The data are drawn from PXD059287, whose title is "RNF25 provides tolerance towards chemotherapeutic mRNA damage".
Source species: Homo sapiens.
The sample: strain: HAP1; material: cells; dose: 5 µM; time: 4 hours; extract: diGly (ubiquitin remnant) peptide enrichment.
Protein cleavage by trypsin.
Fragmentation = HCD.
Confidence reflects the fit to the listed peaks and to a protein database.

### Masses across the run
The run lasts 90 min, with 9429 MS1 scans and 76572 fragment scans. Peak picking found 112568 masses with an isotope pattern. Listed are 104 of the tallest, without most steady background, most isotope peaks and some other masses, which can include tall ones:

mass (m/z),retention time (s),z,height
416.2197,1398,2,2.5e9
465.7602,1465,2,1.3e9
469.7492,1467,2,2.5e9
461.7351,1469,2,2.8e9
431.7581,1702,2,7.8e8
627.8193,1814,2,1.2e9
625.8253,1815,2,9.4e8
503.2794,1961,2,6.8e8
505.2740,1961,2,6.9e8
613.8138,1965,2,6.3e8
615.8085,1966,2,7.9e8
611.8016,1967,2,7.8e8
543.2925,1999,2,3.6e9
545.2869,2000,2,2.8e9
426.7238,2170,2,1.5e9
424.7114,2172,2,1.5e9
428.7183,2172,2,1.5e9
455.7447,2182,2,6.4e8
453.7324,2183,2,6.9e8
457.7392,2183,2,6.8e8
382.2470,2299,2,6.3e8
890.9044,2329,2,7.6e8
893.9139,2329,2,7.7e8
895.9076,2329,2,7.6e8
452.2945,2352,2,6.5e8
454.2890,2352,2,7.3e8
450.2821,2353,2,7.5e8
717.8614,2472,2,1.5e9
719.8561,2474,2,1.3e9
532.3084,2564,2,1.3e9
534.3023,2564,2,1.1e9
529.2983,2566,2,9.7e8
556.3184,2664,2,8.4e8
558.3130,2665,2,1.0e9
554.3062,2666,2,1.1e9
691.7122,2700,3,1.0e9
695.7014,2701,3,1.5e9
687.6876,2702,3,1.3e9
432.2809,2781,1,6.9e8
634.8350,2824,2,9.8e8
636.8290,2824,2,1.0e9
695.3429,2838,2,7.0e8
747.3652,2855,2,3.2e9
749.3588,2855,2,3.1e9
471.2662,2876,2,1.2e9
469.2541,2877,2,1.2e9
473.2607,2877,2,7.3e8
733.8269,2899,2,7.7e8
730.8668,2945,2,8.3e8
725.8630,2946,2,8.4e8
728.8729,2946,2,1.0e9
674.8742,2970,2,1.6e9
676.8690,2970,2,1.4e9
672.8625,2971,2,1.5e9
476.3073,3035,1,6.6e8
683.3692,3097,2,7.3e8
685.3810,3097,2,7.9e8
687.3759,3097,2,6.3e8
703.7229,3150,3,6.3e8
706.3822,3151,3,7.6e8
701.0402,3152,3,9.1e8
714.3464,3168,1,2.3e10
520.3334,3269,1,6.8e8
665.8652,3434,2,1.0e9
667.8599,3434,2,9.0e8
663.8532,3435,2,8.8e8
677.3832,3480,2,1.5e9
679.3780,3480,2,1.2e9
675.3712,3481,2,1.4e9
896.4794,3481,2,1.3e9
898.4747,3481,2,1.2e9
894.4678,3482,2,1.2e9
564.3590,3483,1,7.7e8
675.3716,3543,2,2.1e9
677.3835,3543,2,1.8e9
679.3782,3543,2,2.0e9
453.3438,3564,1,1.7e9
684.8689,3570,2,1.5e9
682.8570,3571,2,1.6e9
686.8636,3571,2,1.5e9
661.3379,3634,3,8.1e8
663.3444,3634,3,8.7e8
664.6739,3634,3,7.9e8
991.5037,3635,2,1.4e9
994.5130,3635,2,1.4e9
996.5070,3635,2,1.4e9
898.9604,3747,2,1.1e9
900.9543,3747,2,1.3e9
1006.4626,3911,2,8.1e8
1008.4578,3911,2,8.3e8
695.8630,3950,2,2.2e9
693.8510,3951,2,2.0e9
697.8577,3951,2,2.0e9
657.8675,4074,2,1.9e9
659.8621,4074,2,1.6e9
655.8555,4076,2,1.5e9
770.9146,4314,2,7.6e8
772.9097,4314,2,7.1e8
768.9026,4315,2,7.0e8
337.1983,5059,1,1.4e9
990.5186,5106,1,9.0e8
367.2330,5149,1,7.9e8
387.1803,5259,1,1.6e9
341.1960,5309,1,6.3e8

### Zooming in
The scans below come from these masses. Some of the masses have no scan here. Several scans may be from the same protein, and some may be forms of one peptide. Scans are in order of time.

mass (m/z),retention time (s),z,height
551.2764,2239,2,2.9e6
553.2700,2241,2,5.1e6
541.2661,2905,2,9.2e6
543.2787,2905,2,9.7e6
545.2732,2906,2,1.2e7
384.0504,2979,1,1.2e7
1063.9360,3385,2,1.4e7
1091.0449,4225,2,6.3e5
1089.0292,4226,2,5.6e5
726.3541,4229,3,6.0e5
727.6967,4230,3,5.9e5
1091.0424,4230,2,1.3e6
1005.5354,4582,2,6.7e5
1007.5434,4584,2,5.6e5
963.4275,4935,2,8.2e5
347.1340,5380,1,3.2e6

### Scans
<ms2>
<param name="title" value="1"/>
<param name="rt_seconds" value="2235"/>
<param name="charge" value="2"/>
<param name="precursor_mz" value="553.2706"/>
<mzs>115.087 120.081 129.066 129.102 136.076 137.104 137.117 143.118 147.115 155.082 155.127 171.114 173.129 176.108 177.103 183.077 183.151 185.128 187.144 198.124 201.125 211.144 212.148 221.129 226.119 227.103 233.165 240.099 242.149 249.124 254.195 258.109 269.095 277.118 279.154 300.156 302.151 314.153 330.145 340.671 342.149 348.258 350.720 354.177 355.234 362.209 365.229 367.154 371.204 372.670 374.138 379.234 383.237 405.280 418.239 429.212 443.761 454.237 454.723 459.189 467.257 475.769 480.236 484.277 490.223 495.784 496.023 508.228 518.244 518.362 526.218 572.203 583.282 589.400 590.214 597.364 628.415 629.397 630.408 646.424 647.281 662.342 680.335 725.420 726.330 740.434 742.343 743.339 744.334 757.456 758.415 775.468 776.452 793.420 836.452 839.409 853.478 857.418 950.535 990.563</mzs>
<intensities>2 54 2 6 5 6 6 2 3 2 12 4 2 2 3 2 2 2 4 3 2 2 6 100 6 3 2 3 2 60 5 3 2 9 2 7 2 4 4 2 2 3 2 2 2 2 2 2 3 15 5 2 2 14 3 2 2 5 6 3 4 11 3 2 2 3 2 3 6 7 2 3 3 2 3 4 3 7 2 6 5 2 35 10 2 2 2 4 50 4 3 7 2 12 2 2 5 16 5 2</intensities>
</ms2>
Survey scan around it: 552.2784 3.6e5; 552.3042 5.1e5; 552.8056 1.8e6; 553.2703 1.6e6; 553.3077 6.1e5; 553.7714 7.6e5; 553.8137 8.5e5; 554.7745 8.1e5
Candidate: TFLPEM(+15.99)SEK(+8.01)
Probability correct: 99%
Protein: NADH dehydrogenase [ubiquinone] 1 alpha subcomplex subunit 10, mitochondrial (NDUFA10, O95299)
Fragment assignments:
155.13 → y1
371.20 → y3
518.24 → y4
647.28 → y5
744.33 → y6
372.67 → y6^2
857.42 → y7
429.21 → y7^2
249.12 → b2
362.21 → b3
137.12 → y1-H2O
354.18 → y3-NH3
454.24 → y4-CH4SO
583.28 → y5-CH4SO
680.34 → y6-CH4SO
726.33 → y6-H2O
340.67 → y6-CH4SO^2
793.42 → y7-CH4SO
839.41 → y7-H2O
221.13 → a2
183.15 → int. LP-CO
211.14 → int. LP
227.10 → int. PE
374.14 → int. PEM(+15.99)
590.21 → int. PEM(+15.99)SE
120.08 → immonium F

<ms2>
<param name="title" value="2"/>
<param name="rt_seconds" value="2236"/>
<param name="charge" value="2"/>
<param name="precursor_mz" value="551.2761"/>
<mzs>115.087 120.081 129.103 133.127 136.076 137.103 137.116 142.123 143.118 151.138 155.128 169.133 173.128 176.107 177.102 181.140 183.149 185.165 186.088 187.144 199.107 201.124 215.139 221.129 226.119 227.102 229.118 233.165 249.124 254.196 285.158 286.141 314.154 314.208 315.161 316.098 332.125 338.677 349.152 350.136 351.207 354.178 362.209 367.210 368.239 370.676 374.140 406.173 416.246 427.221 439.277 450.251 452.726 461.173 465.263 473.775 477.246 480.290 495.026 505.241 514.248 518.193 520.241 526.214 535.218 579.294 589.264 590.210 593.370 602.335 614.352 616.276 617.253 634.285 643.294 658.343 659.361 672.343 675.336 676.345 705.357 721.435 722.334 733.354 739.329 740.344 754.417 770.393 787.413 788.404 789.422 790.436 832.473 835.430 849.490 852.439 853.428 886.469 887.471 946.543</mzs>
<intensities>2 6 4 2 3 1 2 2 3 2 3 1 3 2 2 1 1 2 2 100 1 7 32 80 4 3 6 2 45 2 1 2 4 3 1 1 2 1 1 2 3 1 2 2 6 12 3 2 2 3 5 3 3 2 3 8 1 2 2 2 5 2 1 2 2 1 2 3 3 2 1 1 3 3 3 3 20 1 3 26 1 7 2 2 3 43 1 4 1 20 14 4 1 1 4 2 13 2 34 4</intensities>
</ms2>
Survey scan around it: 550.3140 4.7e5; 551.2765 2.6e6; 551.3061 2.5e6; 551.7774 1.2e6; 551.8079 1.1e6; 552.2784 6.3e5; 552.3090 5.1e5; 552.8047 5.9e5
Relative to scan 1, the neutral mass is about 3.99 Da lighter. The peaks in common include that scan's b2 and b3. Shifted by that mass: that scan's y1 to 151.14, y3 to 367.21, y4 to 514.25, y5 to 643.29, y6 to 740.34.
Candidate: TFLPEM(+15.99)SEK(+4.03)
Probability correct: 99%
Protein: NADH dehydrogenase [ubiquinone] 1 alpha subcomplex subunit 10, mitochondrial (NDUFA10, O95299)
Fragment assignments:
151.14 → y1
367.21 → y3
514.25 → y4
643.29 → y5
740.34 → y6
370.68 → y6^2
853.43 → y7
427.22 → y7^2
249.12 → b2
362.21 → b3
133.13 → y1-H2O
450.25 → y4-CH4SO
579.29 → y5-CH4SO
676.35 → y6-CH4SO
722.33 → y6-H2O
338.68 → y6-CH4SO^2
221.13 → a2
374.14 → int. PEM(+15.99)
461.17 → int. PEM(+15.99)S
590.21 → int. PEM(+15.99)SE
120.08 → immonium F

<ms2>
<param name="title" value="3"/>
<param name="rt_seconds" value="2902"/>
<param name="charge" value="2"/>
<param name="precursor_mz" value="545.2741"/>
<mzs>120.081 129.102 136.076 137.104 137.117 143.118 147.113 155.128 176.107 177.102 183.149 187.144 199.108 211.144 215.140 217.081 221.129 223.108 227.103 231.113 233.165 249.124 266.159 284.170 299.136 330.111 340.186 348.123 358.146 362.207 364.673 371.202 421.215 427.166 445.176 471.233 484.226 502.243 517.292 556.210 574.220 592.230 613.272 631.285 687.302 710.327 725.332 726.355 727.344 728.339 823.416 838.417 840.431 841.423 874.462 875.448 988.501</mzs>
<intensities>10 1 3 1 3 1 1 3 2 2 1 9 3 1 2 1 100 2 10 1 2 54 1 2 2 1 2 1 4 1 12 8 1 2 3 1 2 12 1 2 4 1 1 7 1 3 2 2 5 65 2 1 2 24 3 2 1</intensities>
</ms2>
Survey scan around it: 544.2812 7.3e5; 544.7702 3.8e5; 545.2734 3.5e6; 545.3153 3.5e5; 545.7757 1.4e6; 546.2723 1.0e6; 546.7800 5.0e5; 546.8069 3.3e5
Relative to scan 1, the neutral mass is about 15.99 Da lighter. The peaks in common include scan 1's b2, b3, y1 and y3. Shifted by that mass, divided by the ion's charge: that scan's y4 to 502.24, y5 to 631.29, y6 to 728.34, y6^2 to 364.67, y7 to 841.42.
Candidate: TFLPEMSEK(+8.01)
Probability correct: 99%
Protein: NADH dehydrogenase [ubiquinone] 1 alpha subcomplex subunit 10, mitochondrial (NDUFA10, O95299)
Fragment assignments:
155.13 → y1
284.17 → y2
371.20 → y3
502.24 → y4
631.29 → y5
728.34 → y6
364.67 → y6^2
841.42 → y7
421.22 → y7^2
249.12 → b2
362.21 → b3
137.12 → y1-H2O
266.16 → y2-H2O
613.27 → y5-H2O
710.33 → y6-H2O
823.42 → y7-H2O
231.11 → b2-H2O
221.13 → a2
183.15 → int. LP-CO
199.11 → int. PE-CO
211.14 → int. LP
217.08 → int. SE
227.10 → int. PE
330.11 → int. EMS-H2O
340.19 → int. LPE
348.12 → int. EMS
358.15 → int. PEM
445.18 → int. PEMS
574.22 → int. PEMSE
120.08 → immonium F

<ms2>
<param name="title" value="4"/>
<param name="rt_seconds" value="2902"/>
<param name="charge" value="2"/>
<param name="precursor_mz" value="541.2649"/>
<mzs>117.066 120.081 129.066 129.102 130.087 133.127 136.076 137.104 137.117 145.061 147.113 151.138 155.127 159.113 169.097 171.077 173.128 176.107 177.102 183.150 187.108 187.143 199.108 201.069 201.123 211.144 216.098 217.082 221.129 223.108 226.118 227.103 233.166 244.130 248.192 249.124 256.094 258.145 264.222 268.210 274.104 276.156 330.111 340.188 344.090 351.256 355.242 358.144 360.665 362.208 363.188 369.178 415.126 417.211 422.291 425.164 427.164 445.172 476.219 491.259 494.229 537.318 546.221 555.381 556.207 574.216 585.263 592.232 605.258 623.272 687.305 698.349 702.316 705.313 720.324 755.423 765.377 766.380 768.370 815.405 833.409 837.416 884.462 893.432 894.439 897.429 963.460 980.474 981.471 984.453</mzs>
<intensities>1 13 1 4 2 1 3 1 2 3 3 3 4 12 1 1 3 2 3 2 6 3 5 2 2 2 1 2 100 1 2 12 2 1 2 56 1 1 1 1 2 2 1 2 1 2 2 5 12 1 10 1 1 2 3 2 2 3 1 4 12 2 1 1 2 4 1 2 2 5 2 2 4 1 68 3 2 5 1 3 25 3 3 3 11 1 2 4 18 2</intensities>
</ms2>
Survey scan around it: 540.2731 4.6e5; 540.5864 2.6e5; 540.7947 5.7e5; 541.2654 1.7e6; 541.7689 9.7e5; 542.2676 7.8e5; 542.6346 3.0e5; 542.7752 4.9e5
Against scan 3, this peptide measures about 8.02 Da lighter. The peaks in common include scan 3's b2 and b3. Shifted by that mass: scan 3's y1 to 147.11, y2 to 276.16, y3 to 363.19, y4 to 494.23, y5 to 623.27.
Candidate: TFLPEMSEK
Probability correct: 99%
Protein: NADH dehydrogenase [ubiquinone] 1 alpha subcomplex subunit 10, mitochondrial (NDUFA10, O95299)
Fragment assignments:
147.11 → y1
276.16 → y2
363.19 → y3
494.23 → y4
623.27 → y5
720.32 → y6
360.67 → y6^2
833.41 → y7
417.21 → y7^2
980.47 → y8
249.12 → b2
362.21 → b3
129.10 → y1-H2O
130.09 → y1-NH3
258.15 → y2-H2O
476.22 → y4-H2O
605.26 → y5-H2O
702.32 → y6-H2O
815.41 → y7-H2O
963.46 → y8-NH3
221.13 → a2
183.15 → int. LP-CO
199.11 → int. PE-CO
211.14 → int. LP
217.08 → int. SE
227.10 → int. PE
340.19 → int. LPE
358.14 → int. PEM
574.22 → int. PEMSE
120.08 → immonium F

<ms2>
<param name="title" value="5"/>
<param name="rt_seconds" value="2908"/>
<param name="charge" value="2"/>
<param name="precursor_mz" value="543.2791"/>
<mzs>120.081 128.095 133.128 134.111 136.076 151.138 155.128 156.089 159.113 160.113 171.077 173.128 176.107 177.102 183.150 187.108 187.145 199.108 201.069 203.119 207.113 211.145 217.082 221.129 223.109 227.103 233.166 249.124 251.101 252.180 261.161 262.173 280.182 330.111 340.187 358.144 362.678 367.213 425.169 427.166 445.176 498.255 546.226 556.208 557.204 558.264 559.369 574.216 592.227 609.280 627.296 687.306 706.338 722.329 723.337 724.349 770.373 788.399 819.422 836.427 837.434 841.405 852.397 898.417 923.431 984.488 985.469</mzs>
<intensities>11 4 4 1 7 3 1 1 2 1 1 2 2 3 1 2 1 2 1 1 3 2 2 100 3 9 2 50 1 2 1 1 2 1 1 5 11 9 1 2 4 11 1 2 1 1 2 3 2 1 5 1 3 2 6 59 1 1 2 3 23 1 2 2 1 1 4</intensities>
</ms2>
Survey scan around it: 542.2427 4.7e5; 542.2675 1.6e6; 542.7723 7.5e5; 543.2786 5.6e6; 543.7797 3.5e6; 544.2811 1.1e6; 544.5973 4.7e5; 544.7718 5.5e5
Compared with scan 4, this peptide measures about 4.03 Da heavier. Recurring here: that scan's b2. Shifted by that mass: that scan's y1 to 151.14, y2 to 280.18, y3 to 367.21, y4 to 498.26, y5 to 627.30.
Candidate: TFLPEMSEK(+4.03)
Probability correct: 99%
Protein: NADH dehydrogenase [ubiquinone] 1 alpha subcomplex subunit 10, mitochondrial (NDUFA10, O95299)
Fragment assignments:
151.14 → y1
280.18 → y2
367.21 → y3
498.26 → y4
627.30 → y5
724.35 → y6
362.68 → y6^2
837.43 → y7
249.12 → b2
133.13 → y1-H2O
134.11 → y1-NH3
262.17 → y2-H2O
609.28 → y5-H2O
706.34 → y6-H2O
819.42 → y7-H2O
221.13 → a2
183.15 → int. LP-CO
199.11 → int. PE-CO
211.15 → int. LP
217.08 → int. SE
227.10 → int. PE
233.17 → int. FL-CO
261.16 → int. FL
340.19 → int. LPE
358.14 → int. PEM
445.18 → int. PEMS
574.22 → int. PEMSE
120.08 → immonium F

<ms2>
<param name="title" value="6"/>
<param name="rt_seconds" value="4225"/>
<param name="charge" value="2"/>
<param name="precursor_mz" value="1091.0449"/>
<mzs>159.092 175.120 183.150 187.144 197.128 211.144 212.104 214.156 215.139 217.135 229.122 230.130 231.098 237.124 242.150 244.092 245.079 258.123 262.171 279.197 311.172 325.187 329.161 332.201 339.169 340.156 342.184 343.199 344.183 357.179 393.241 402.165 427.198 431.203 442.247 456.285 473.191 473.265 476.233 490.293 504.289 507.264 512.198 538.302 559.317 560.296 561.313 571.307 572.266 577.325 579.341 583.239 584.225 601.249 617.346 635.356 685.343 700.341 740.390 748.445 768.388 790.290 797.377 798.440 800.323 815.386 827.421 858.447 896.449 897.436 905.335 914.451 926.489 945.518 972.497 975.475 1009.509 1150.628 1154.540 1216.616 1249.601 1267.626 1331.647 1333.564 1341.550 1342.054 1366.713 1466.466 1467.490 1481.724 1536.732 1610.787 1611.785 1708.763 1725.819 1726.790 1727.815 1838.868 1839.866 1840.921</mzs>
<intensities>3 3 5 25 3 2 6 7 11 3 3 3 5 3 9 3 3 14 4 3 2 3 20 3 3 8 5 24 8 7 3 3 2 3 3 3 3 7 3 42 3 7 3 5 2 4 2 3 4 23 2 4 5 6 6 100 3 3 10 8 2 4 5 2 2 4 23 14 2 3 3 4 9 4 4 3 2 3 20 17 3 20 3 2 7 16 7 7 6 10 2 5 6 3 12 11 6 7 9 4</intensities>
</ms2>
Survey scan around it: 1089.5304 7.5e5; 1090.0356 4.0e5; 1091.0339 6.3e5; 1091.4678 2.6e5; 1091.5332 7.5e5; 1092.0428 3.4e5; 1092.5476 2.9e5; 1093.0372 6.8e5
Candidate: TLQLDEDVLC[+125.0477]VSYSPNQK[+4.0251]
Probability correct: 90%
Protein: WD repeat-containing protein 3 (WDR3, Q9UNX4)
Fragment assignments:
279.20 → y2
393.24 → y3
490.29 → y4
577.33 → y5
740.39 → y6
827.42 → y7
926.49 → y8
1154.54 → y9
1267.63 → y10
1366.71 → y11
1481.72 → y12
1610.79 → y13
1725.82 → y14
1838.87 → y15
215.14 → b2
343.20 → b3
456.29 → b4
571.31 → b5
700.34 → b6
815.39 → b7
914.45 → b8
262.17 → y2-NH3
473.27 → y4-NH3
559.32 → y5-H2O
560.30 → y5-NH3
1249.60 → y10-H2O
1708.76 → y14-NH3
975.48 → y16-NH3^2
197.13 → b2-H2O
325.19 → b3-H2O
797.38 → b7-H2O
896.45 → b8-H2O
897.44 → b8-NH3
1009.51 → b9-H2O
187.14 → a2
212.10 → int. PN
214.16 → int. LQ-CO
242.15 → int. LQ
245.08 → int. DE
357.18 → int. QLD
473.19 → int. LDED
1611.79 → y13 13C
1839.87 → y15 13C

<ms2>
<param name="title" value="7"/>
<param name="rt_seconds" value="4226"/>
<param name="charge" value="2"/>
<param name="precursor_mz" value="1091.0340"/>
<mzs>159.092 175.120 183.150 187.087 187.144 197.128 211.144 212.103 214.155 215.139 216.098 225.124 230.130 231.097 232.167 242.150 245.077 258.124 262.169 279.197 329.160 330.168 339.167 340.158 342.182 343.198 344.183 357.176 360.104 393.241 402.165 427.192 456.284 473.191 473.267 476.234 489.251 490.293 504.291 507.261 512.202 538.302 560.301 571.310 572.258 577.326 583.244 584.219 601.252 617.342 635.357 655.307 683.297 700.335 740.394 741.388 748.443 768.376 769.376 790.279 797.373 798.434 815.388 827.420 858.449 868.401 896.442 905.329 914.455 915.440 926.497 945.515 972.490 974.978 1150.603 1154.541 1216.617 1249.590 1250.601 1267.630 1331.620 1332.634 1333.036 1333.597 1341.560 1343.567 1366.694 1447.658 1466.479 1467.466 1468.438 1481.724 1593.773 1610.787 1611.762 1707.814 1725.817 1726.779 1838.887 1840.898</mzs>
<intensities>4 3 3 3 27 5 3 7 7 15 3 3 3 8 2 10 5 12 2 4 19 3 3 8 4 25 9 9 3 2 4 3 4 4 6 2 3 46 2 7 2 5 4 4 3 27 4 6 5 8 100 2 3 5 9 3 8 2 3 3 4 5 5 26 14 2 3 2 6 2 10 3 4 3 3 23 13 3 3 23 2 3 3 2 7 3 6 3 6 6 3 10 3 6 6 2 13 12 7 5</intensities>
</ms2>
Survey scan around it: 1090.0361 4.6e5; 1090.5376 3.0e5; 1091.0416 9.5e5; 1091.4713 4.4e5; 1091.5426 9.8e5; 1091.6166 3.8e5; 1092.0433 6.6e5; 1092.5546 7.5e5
The same precursor as scan 6 and at about the same time. The peaks in common include that scan's y8, y9, y10, y11, y12, y13, y14 and y15.
Candidate: TLQLDEDVLC[+125.0477]VSYSPNQK[+4.0251]
Probability correct: 90%
Protein: WD repeat-containing protein 3 (WDR3, Q9UNX4)
Fragment assignments:
279.20 → y2
393.24 → y3
490.29 → y4
577.33 → y5
740.39 → y6
827.42 → y7
926.50 → y8
1154.54 → y9
1267.63 → y10
1366.69 → y11
1481.72 → y12
1610.79 → y13
1725.82 → y14
1838.89 → y15
215.14 → b2
343.20 → b3
456.28 → b4
571.31 → b5
815.39 → b7
914.46 → b8
262.17 → y2-NH3
473.27 → y4-NH3
560.30 → y5-NH3
1250.60 → y10-NH3
1707.81 → y14-H2O
974.98 → y16-H2O^2
197.13 → b2-H2O
797.37 → b7-H2O
896.44 → b8-H2O
187.14 → a2
212.10 → int. PN
214.16 → int. LQ-CO
242.15 → int. LQ
245.08 → int. DE
357.18 → int. QLD
360.10 → int. DED
427.19 → int. SPNQ
473.19 → int. LDED

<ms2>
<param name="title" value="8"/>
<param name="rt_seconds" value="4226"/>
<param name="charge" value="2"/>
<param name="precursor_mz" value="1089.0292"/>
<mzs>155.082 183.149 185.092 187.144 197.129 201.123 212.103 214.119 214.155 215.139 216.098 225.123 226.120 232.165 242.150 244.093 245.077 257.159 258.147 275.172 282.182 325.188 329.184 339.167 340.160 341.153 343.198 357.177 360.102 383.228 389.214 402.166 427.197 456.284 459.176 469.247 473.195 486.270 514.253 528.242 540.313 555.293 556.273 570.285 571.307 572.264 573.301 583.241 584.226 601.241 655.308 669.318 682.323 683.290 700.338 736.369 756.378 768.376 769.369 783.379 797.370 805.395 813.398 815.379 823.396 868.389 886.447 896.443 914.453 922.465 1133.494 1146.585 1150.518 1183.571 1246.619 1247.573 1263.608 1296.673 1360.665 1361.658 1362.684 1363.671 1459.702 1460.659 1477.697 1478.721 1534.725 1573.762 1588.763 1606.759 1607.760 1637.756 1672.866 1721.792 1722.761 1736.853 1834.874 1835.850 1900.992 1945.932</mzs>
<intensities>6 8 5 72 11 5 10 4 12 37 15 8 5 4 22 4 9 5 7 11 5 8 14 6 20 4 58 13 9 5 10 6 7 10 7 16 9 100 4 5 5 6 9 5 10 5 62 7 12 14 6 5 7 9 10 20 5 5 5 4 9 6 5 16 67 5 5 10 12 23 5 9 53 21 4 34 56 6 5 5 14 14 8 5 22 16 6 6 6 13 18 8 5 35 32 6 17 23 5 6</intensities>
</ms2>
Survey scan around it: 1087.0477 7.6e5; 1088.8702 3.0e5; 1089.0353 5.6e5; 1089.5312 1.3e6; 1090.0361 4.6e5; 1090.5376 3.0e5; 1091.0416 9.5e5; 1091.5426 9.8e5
Compared with scan 7, this peptide measures about 4.01 Da lighter. Recurring here: that scan's b2, b3, b4, b5, b7 and b8. Shifted by that mass: that scan's y6 to 736.37, y7 to 823.40, y9 to 1150.52, y10 to 1263.61, y11 to 1362.68.
Candidate: TLQLDEDVLC[+125.0477]VSYSPNQK
Probability correct: 90%
Protein: WD repeat-containing protein 3 (WDR3, Q9UNX4)
Fragment assignments:
275.17 → y2
389.21 → y3
486.27 → y4
573.30 → y5
736.37 → y6
823.40 → y7
922.47 → y8
1150.52 → y9
1263.61 → y10
1362.68 → y11
1477.70 → y12
1606.76 → y13
1721.79 → y14
1834.87 → y15
215.14 → b2
343.20 → b3
456.28 → b4
571.31 → b5
700.34 → b6
815.38 → b7
914.45 → b8
257.16 → y2-H2O
258.15 → y2-NH3
469.25 → y4-NH3
555.29 → y5-H2O
556.27 → y5-NH3
805.40 → y7-H2O
1133.49 → y9-NH3
1459.70 → y12-H2O
1460.66 → y12-NH3
197.13 → b2-H2O
325.19 → b3-H2O
797.37 → b7-H2O
896.44 → b8-H2O
187.14 → a2
185.09 → int. SP
212.10 → int. PN
214.16 → int. LQ-CO
242.15 → int. LQ
245.08 → int. DE
340.16 → int. PNQ
357.18 → int. QLD
360.10 → int. DED
427.20 → int. SPNQ
459.18 → int. DEDV
1607.76 → y13 13C

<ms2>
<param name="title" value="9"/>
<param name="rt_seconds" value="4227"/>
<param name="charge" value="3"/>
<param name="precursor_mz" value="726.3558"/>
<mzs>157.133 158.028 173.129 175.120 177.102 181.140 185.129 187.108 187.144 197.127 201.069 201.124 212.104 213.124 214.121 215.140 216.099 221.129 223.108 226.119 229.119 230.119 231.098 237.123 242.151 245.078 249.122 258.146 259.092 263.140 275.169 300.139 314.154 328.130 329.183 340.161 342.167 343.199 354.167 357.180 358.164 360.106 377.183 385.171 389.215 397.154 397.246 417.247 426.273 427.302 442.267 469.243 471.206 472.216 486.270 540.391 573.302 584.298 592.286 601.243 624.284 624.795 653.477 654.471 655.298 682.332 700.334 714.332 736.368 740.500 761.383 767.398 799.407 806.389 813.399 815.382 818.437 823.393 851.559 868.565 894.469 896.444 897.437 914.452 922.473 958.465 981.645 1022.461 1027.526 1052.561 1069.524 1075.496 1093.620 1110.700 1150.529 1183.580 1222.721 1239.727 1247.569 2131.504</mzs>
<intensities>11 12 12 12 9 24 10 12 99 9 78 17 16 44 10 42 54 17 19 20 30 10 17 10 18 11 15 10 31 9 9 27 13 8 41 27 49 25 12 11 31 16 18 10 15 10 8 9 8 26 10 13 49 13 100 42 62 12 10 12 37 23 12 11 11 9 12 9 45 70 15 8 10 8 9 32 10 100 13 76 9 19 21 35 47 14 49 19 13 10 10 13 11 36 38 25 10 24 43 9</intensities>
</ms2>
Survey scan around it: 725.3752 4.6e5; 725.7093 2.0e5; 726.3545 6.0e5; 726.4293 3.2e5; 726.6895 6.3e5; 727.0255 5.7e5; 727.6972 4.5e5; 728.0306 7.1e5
The same neutral mass as scan 8, at another charge and at about the same time. Recurring here: scan 8's y2, y3, y4, y5, y6, y7, y8 and y9.
Candidate: TLQLDEDVLC[+125.0477]VSYSPNQK
Probability correct: 90%
Protein: WD repeat-containing protein 3 (WDR3, Q9UNX4)
Fragment assignments:
275.17 → y2
389.22 → y3
486.27 → y4
573.30 → y5
736.37 → y6
823.39 → y7
922.47 → y8
1150.53 → y9
215.14 → b2
343.20 → b3
815.38 → b7
914.45 → b8
1027.53 → b9
258.15 → y2-NH3
469.24 → y4-NH3
197.13 → b2-H2O
682.33 → b6-H2O
896.44 → b8-H2O
897.44 → b8-NH3
187.14 → a2
340.16 → int. PNQ
357.18 → int. QLD
358.16 → int. LDE
360.11 → int. DED

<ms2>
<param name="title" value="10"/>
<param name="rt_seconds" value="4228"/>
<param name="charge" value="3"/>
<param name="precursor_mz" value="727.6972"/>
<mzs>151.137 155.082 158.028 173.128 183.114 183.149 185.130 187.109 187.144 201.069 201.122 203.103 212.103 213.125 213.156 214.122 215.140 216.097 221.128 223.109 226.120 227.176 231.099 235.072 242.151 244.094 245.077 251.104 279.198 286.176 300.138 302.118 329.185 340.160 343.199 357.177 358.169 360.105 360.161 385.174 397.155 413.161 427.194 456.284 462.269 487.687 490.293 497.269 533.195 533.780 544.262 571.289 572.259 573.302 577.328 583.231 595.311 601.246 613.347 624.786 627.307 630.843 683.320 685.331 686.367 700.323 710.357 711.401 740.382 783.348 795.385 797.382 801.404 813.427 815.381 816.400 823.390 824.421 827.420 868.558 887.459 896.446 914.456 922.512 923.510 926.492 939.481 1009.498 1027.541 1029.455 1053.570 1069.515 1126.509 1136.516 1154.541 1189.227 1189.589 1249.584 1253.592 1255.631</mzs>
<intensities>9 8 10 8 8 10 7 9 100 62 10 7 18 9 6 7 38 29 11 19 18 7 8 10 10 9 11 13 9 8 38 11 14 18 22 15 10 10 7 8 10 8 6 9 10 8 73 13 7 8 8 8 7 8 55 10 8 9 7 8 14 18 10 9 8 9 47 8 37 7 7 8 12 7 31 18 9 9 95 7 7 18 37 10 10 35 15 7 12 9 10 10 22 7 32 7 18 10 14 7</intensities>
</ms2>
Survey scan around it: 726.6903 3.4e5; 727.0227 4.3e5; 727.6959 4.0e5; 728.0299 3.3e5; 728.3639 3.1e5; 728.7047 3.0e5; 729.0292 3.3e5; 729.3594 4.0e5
The same neutral mass as scan 6, at another charge and at about the same time. Shared peaks include scan 6's b8, y2, y4, y5, y6, y7, y8 and y9.
Candidate: TLQLDEDVLC[+125.0477]VSYSPNQK[+4.0251]
Probability correct: 90%
Protein: WD repeat-containing protein 3 (WDR3, Q9UNX4)
Fragment assignments:
151.14 → y1
279.20 → y2
490.29 → y4
577.33 → y5
740.38 → y6
827.42 → y7
926.49 → y8
1154.54 → y9
215.14 → b2
343.20 → b3
456.28 → b4
815.38 → b7
914.46 → b8
1027.54 → b9
683.32 → b6-NH3
797.38 → b7-H2O
896.45 → b8-H2O
187.14 → a2
187.11 → int. VS
212.10 → int. PN
223.11 → int. SY-CO
242.15 → int. LQ
245.08 → int. DE
251.10 → int. SY
340.16 → int. PNQ
357.18 → int. QLD
360.11 → int. DED
427.19 → int. SPNQ

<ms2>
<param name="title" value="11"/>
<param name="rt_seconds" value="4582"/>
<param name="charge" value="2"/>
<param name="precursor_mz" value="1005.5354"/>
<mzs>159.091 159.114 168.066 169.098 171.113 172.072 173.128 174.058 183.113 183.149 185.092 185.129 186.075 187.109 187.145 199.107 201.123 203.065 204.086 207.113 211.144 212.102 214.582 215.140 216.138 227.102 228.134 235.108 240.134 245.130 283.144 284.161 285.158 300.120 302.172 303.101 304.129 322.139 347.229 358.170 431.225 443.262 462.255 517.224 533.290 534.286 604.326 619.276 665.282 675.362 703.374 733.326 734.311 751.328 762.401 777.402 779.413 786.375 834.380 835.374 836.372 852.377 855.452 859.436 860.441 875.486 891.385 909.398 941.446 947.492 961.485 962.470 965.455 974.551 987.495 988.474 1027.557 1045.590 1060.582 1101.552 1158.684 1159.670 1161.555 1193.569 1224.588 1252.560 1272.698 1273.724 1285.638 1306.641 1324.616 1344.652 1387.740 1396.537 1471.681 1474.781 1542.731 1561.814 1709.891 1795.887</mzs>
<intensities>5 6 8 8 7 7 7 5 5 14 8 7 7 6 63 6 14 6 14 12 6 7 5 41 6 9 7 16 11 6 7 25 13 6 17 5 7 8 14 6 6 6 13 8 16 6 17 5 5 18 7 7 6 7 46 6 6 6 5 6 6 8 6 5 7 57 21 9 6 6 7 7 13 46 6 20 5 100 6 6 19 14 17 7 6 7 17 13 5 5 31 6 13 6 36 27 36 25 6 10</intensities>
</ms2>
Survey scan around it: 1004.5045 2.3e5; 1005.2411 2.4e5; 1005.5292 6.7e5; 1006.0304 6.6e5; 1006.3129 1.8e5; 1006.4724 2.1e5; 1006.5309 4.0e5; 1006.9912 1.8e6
Candidate: TLSFSSDNIAVLSAAADSIK
Probability correct: 90%
Protein: WD repeat-containing protein 3 (WDR3, Q9UNX4)
Fragment assignments:
347.23 → y3
462.26 → y4
533.29 → y5
604.33 → y6
675.36 → y7
762.40 → y8
875.49 → y9
974.55 → y10
1045.59 → y11
1158.68 → y12
1272.70 → y13
1387.74 → y14
1474.78 → y15
1561.81 → y16
1795.89 → y18
215.14 → b2
302.17 → b3
852.38 → b8
965.46 → b9
284.16 → b3-H2O
431.23 → b4-H2O
187.15 → a2
171.11 → int. AV
173.13 → int. LS-CO
183.11 → int. LS-H2O
185.13 → int. IA
201.12 → int. LS
203.07 → int. SD
207.11 → int. SF-CO
228.13 → int. NI
235.11 → int. SF
304.13 → int. SFS-H2O
322.14 → int. SFS

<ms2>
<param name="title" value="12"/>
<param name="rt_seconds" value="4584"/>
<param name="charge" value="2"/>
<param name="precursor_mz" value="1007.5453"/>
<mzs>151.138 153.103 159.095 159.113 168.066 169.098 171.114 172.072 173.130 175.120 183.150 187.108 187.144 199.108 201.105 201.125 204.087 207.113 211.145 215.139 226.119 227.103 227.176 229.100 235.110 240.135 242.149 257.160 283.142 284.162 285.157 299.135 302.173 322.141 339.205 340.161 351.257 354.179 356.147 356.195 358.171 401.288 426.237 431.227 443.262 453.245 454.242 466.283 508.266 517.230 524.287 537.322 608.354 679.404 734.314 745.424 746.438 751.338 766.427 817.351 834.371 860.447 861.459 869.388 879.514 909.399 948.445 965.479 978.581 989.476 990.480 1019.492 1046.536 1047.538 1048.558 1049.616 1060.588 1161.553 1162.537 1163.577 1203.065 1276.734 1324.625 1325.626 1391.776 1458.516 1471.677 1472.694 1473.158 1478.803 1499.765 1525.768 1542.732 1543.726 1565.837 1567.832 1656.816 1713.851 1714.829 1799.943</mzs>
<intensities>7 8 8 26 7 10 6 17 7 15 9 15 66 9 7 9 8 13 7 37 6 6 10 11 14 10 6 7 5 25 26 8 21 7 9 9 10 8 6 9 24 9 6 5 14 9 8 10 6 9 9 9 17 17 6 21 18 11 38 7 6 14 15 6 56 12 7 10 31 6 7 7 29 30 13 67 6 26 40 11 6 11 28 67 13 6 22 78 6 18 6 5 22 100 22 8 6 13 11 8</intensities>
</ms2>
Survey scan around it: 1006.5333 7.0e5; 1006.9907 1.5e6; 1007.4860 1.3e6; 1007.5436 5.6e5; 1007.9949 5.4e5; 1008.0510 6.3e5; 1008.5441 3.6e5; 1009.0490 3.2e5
Relative to scan 11, the neutral mass is about 4.02 Da heavier. Shared peaks include scan 11's b2 and b3. Shifted by that mass: that scan's y3 to 351.26, y4 to 466.28, y5 to 537.32, y6 to 608.35, y8 to 766.43.
Candidate: TLSFSSDNIAVLSAAADSIK(+4.03)
Probability correct: 90%
Protein: WD repeat-containing protein 3 (WDR3, Q9UNX4)
Fragment assignments:
151.14 → y1
351.26 → y3
466.28 → y4
537.32 → y5
608.35 → y6
679.40 → y7
766.43 → y8
879.51 → y9
978.58 → y10
1049.62 → y11
1276.73 → y13
1391.78 → y14
1478.80 → y15
1565.84 → y16
1799.94 → y18
215.14 → b2
302.17 → b3
284.16 → b3-H2O
431.23 → b4-H2O
834.37 → b8-H2O
948.45 → b9-NH3
187.14 → a2
322.14 → int. SFS

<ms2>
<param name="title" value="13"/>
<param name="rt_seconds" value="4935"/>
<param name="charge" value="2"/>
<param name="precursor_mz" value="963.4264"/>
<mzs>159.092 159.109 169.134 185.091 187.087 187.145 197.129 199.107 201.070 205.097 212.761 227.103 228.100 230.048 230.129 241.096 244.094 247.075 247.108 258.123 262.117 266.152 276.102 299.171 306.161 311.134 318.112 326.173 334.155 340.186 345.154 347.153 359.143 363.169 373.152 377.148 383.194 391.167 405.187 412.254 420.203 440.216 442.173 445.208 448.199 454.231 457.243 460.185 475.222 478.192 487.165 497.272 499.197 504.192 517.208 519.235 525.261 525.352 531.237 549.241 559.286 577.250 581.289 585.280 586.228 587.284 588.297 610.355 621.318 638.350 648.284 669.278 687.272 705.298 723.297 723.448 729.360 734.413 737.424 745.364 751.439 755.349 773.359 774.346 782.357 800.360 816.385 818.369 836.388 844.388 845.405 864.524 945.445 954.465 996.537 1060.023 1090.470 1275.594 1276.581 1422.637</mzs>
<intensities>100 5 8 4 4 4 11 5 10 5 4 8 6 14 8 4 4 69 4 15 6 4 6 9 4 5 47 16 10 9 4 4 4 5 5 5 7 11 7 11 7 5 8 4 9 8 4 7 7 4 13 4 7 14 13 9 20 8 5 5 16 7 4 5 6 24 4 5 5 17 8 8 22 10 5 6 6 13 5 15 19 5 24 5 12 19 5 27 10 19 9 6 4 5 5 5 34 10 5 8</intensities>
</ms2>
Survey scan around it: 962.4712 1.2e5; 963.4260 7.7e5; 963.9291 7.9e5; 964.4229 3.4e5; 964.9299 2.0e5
Candidate: SGMTTGSTLPVEGGFWAC[+125.0477]
Probability correct: 90%
Protein: L-xylulose reductase (DCXR, Q7Z4W1)
Fragment assignments:
247.08 → y1
318.11 → y2
504.19 → y3
1090.47 → y9
276.10 → b3
377.15 → b4
478.19 → b5
723.30 → b8
836.39 → b9
1275.59 → b14
359.14 → b4-H2O
460.19 → b5-H2O
517.21 → b6-H2O
705.30 → b8-H2O
818.37 → b9-H2O
244.09 → int. EGG
262.12 → int. GGF
326.17 → int. PVE
383.19 → int. PVEG
391.17 → int. GMTT
440.22 → int. PVEGG
448.20 → int. GGFW
587.28 → int. PVEGGF
159.09 → immonium W

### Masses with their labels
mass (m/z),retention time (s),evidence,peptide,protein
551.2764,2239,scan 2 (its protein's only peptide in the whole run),TFLPEM(+15.99)SEK(+4.03),NDUFA10 (rests on one peptide)
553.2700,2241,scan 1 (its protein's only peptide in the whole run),TFLPEM(+15.99)SEK(+8.01),NDUFA10 (rests on one peptide)
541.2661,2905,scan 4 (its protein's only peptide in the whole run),TFLPEMSEK,NDUFA10 (rests on one peptide)
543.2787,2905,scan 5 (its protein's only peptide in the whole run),TFLPEMSEK(+4.03),NDUFA10 (rests on one peptide)
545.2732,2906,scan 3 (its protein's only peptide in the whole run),TFLPEMSEK(+8.01),NDUFA10 (rests on one peptide)
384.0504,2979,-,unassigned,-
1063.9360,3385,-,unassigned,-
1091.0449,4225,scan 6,TLQLDEDVLC[+125.0477]VSYSPNQK[+4.0251],WDR3
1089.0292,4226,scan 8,TLQLDEDVLC[+125.0477]VSYSPNQK,WDR3
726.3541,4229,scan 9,TLQLDEDVLC[+125.0477]VSYSPNQK,WDR3
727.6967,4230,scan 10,TLQLDEDVLC[+125.0477]VSYSPNQK[+4.0251],WDR3
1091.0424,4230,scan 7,TLQLDEDVLC[+125.0477]VSYSPNQK[+4.0251],WDR3
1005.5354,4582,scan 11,TLSFSSDNIAVLSAAADSIK,WDR3
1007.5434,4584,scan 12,TLSFSSDNIAVLSAAADSIK(+4.03),WDR3
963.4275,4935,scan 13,SGMTTGSTLPVEGGFWAC[+125.0477],DCXR
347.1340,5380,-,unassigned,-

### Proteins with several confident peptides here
- Scans 6, 7, 8, 9, 10, 11 and 12: 2 peptides of WD repeat-containing protein 3 (WDR3, Q9UNX4). These scans cover residues 420-439 and 545-562 of its 943 residues.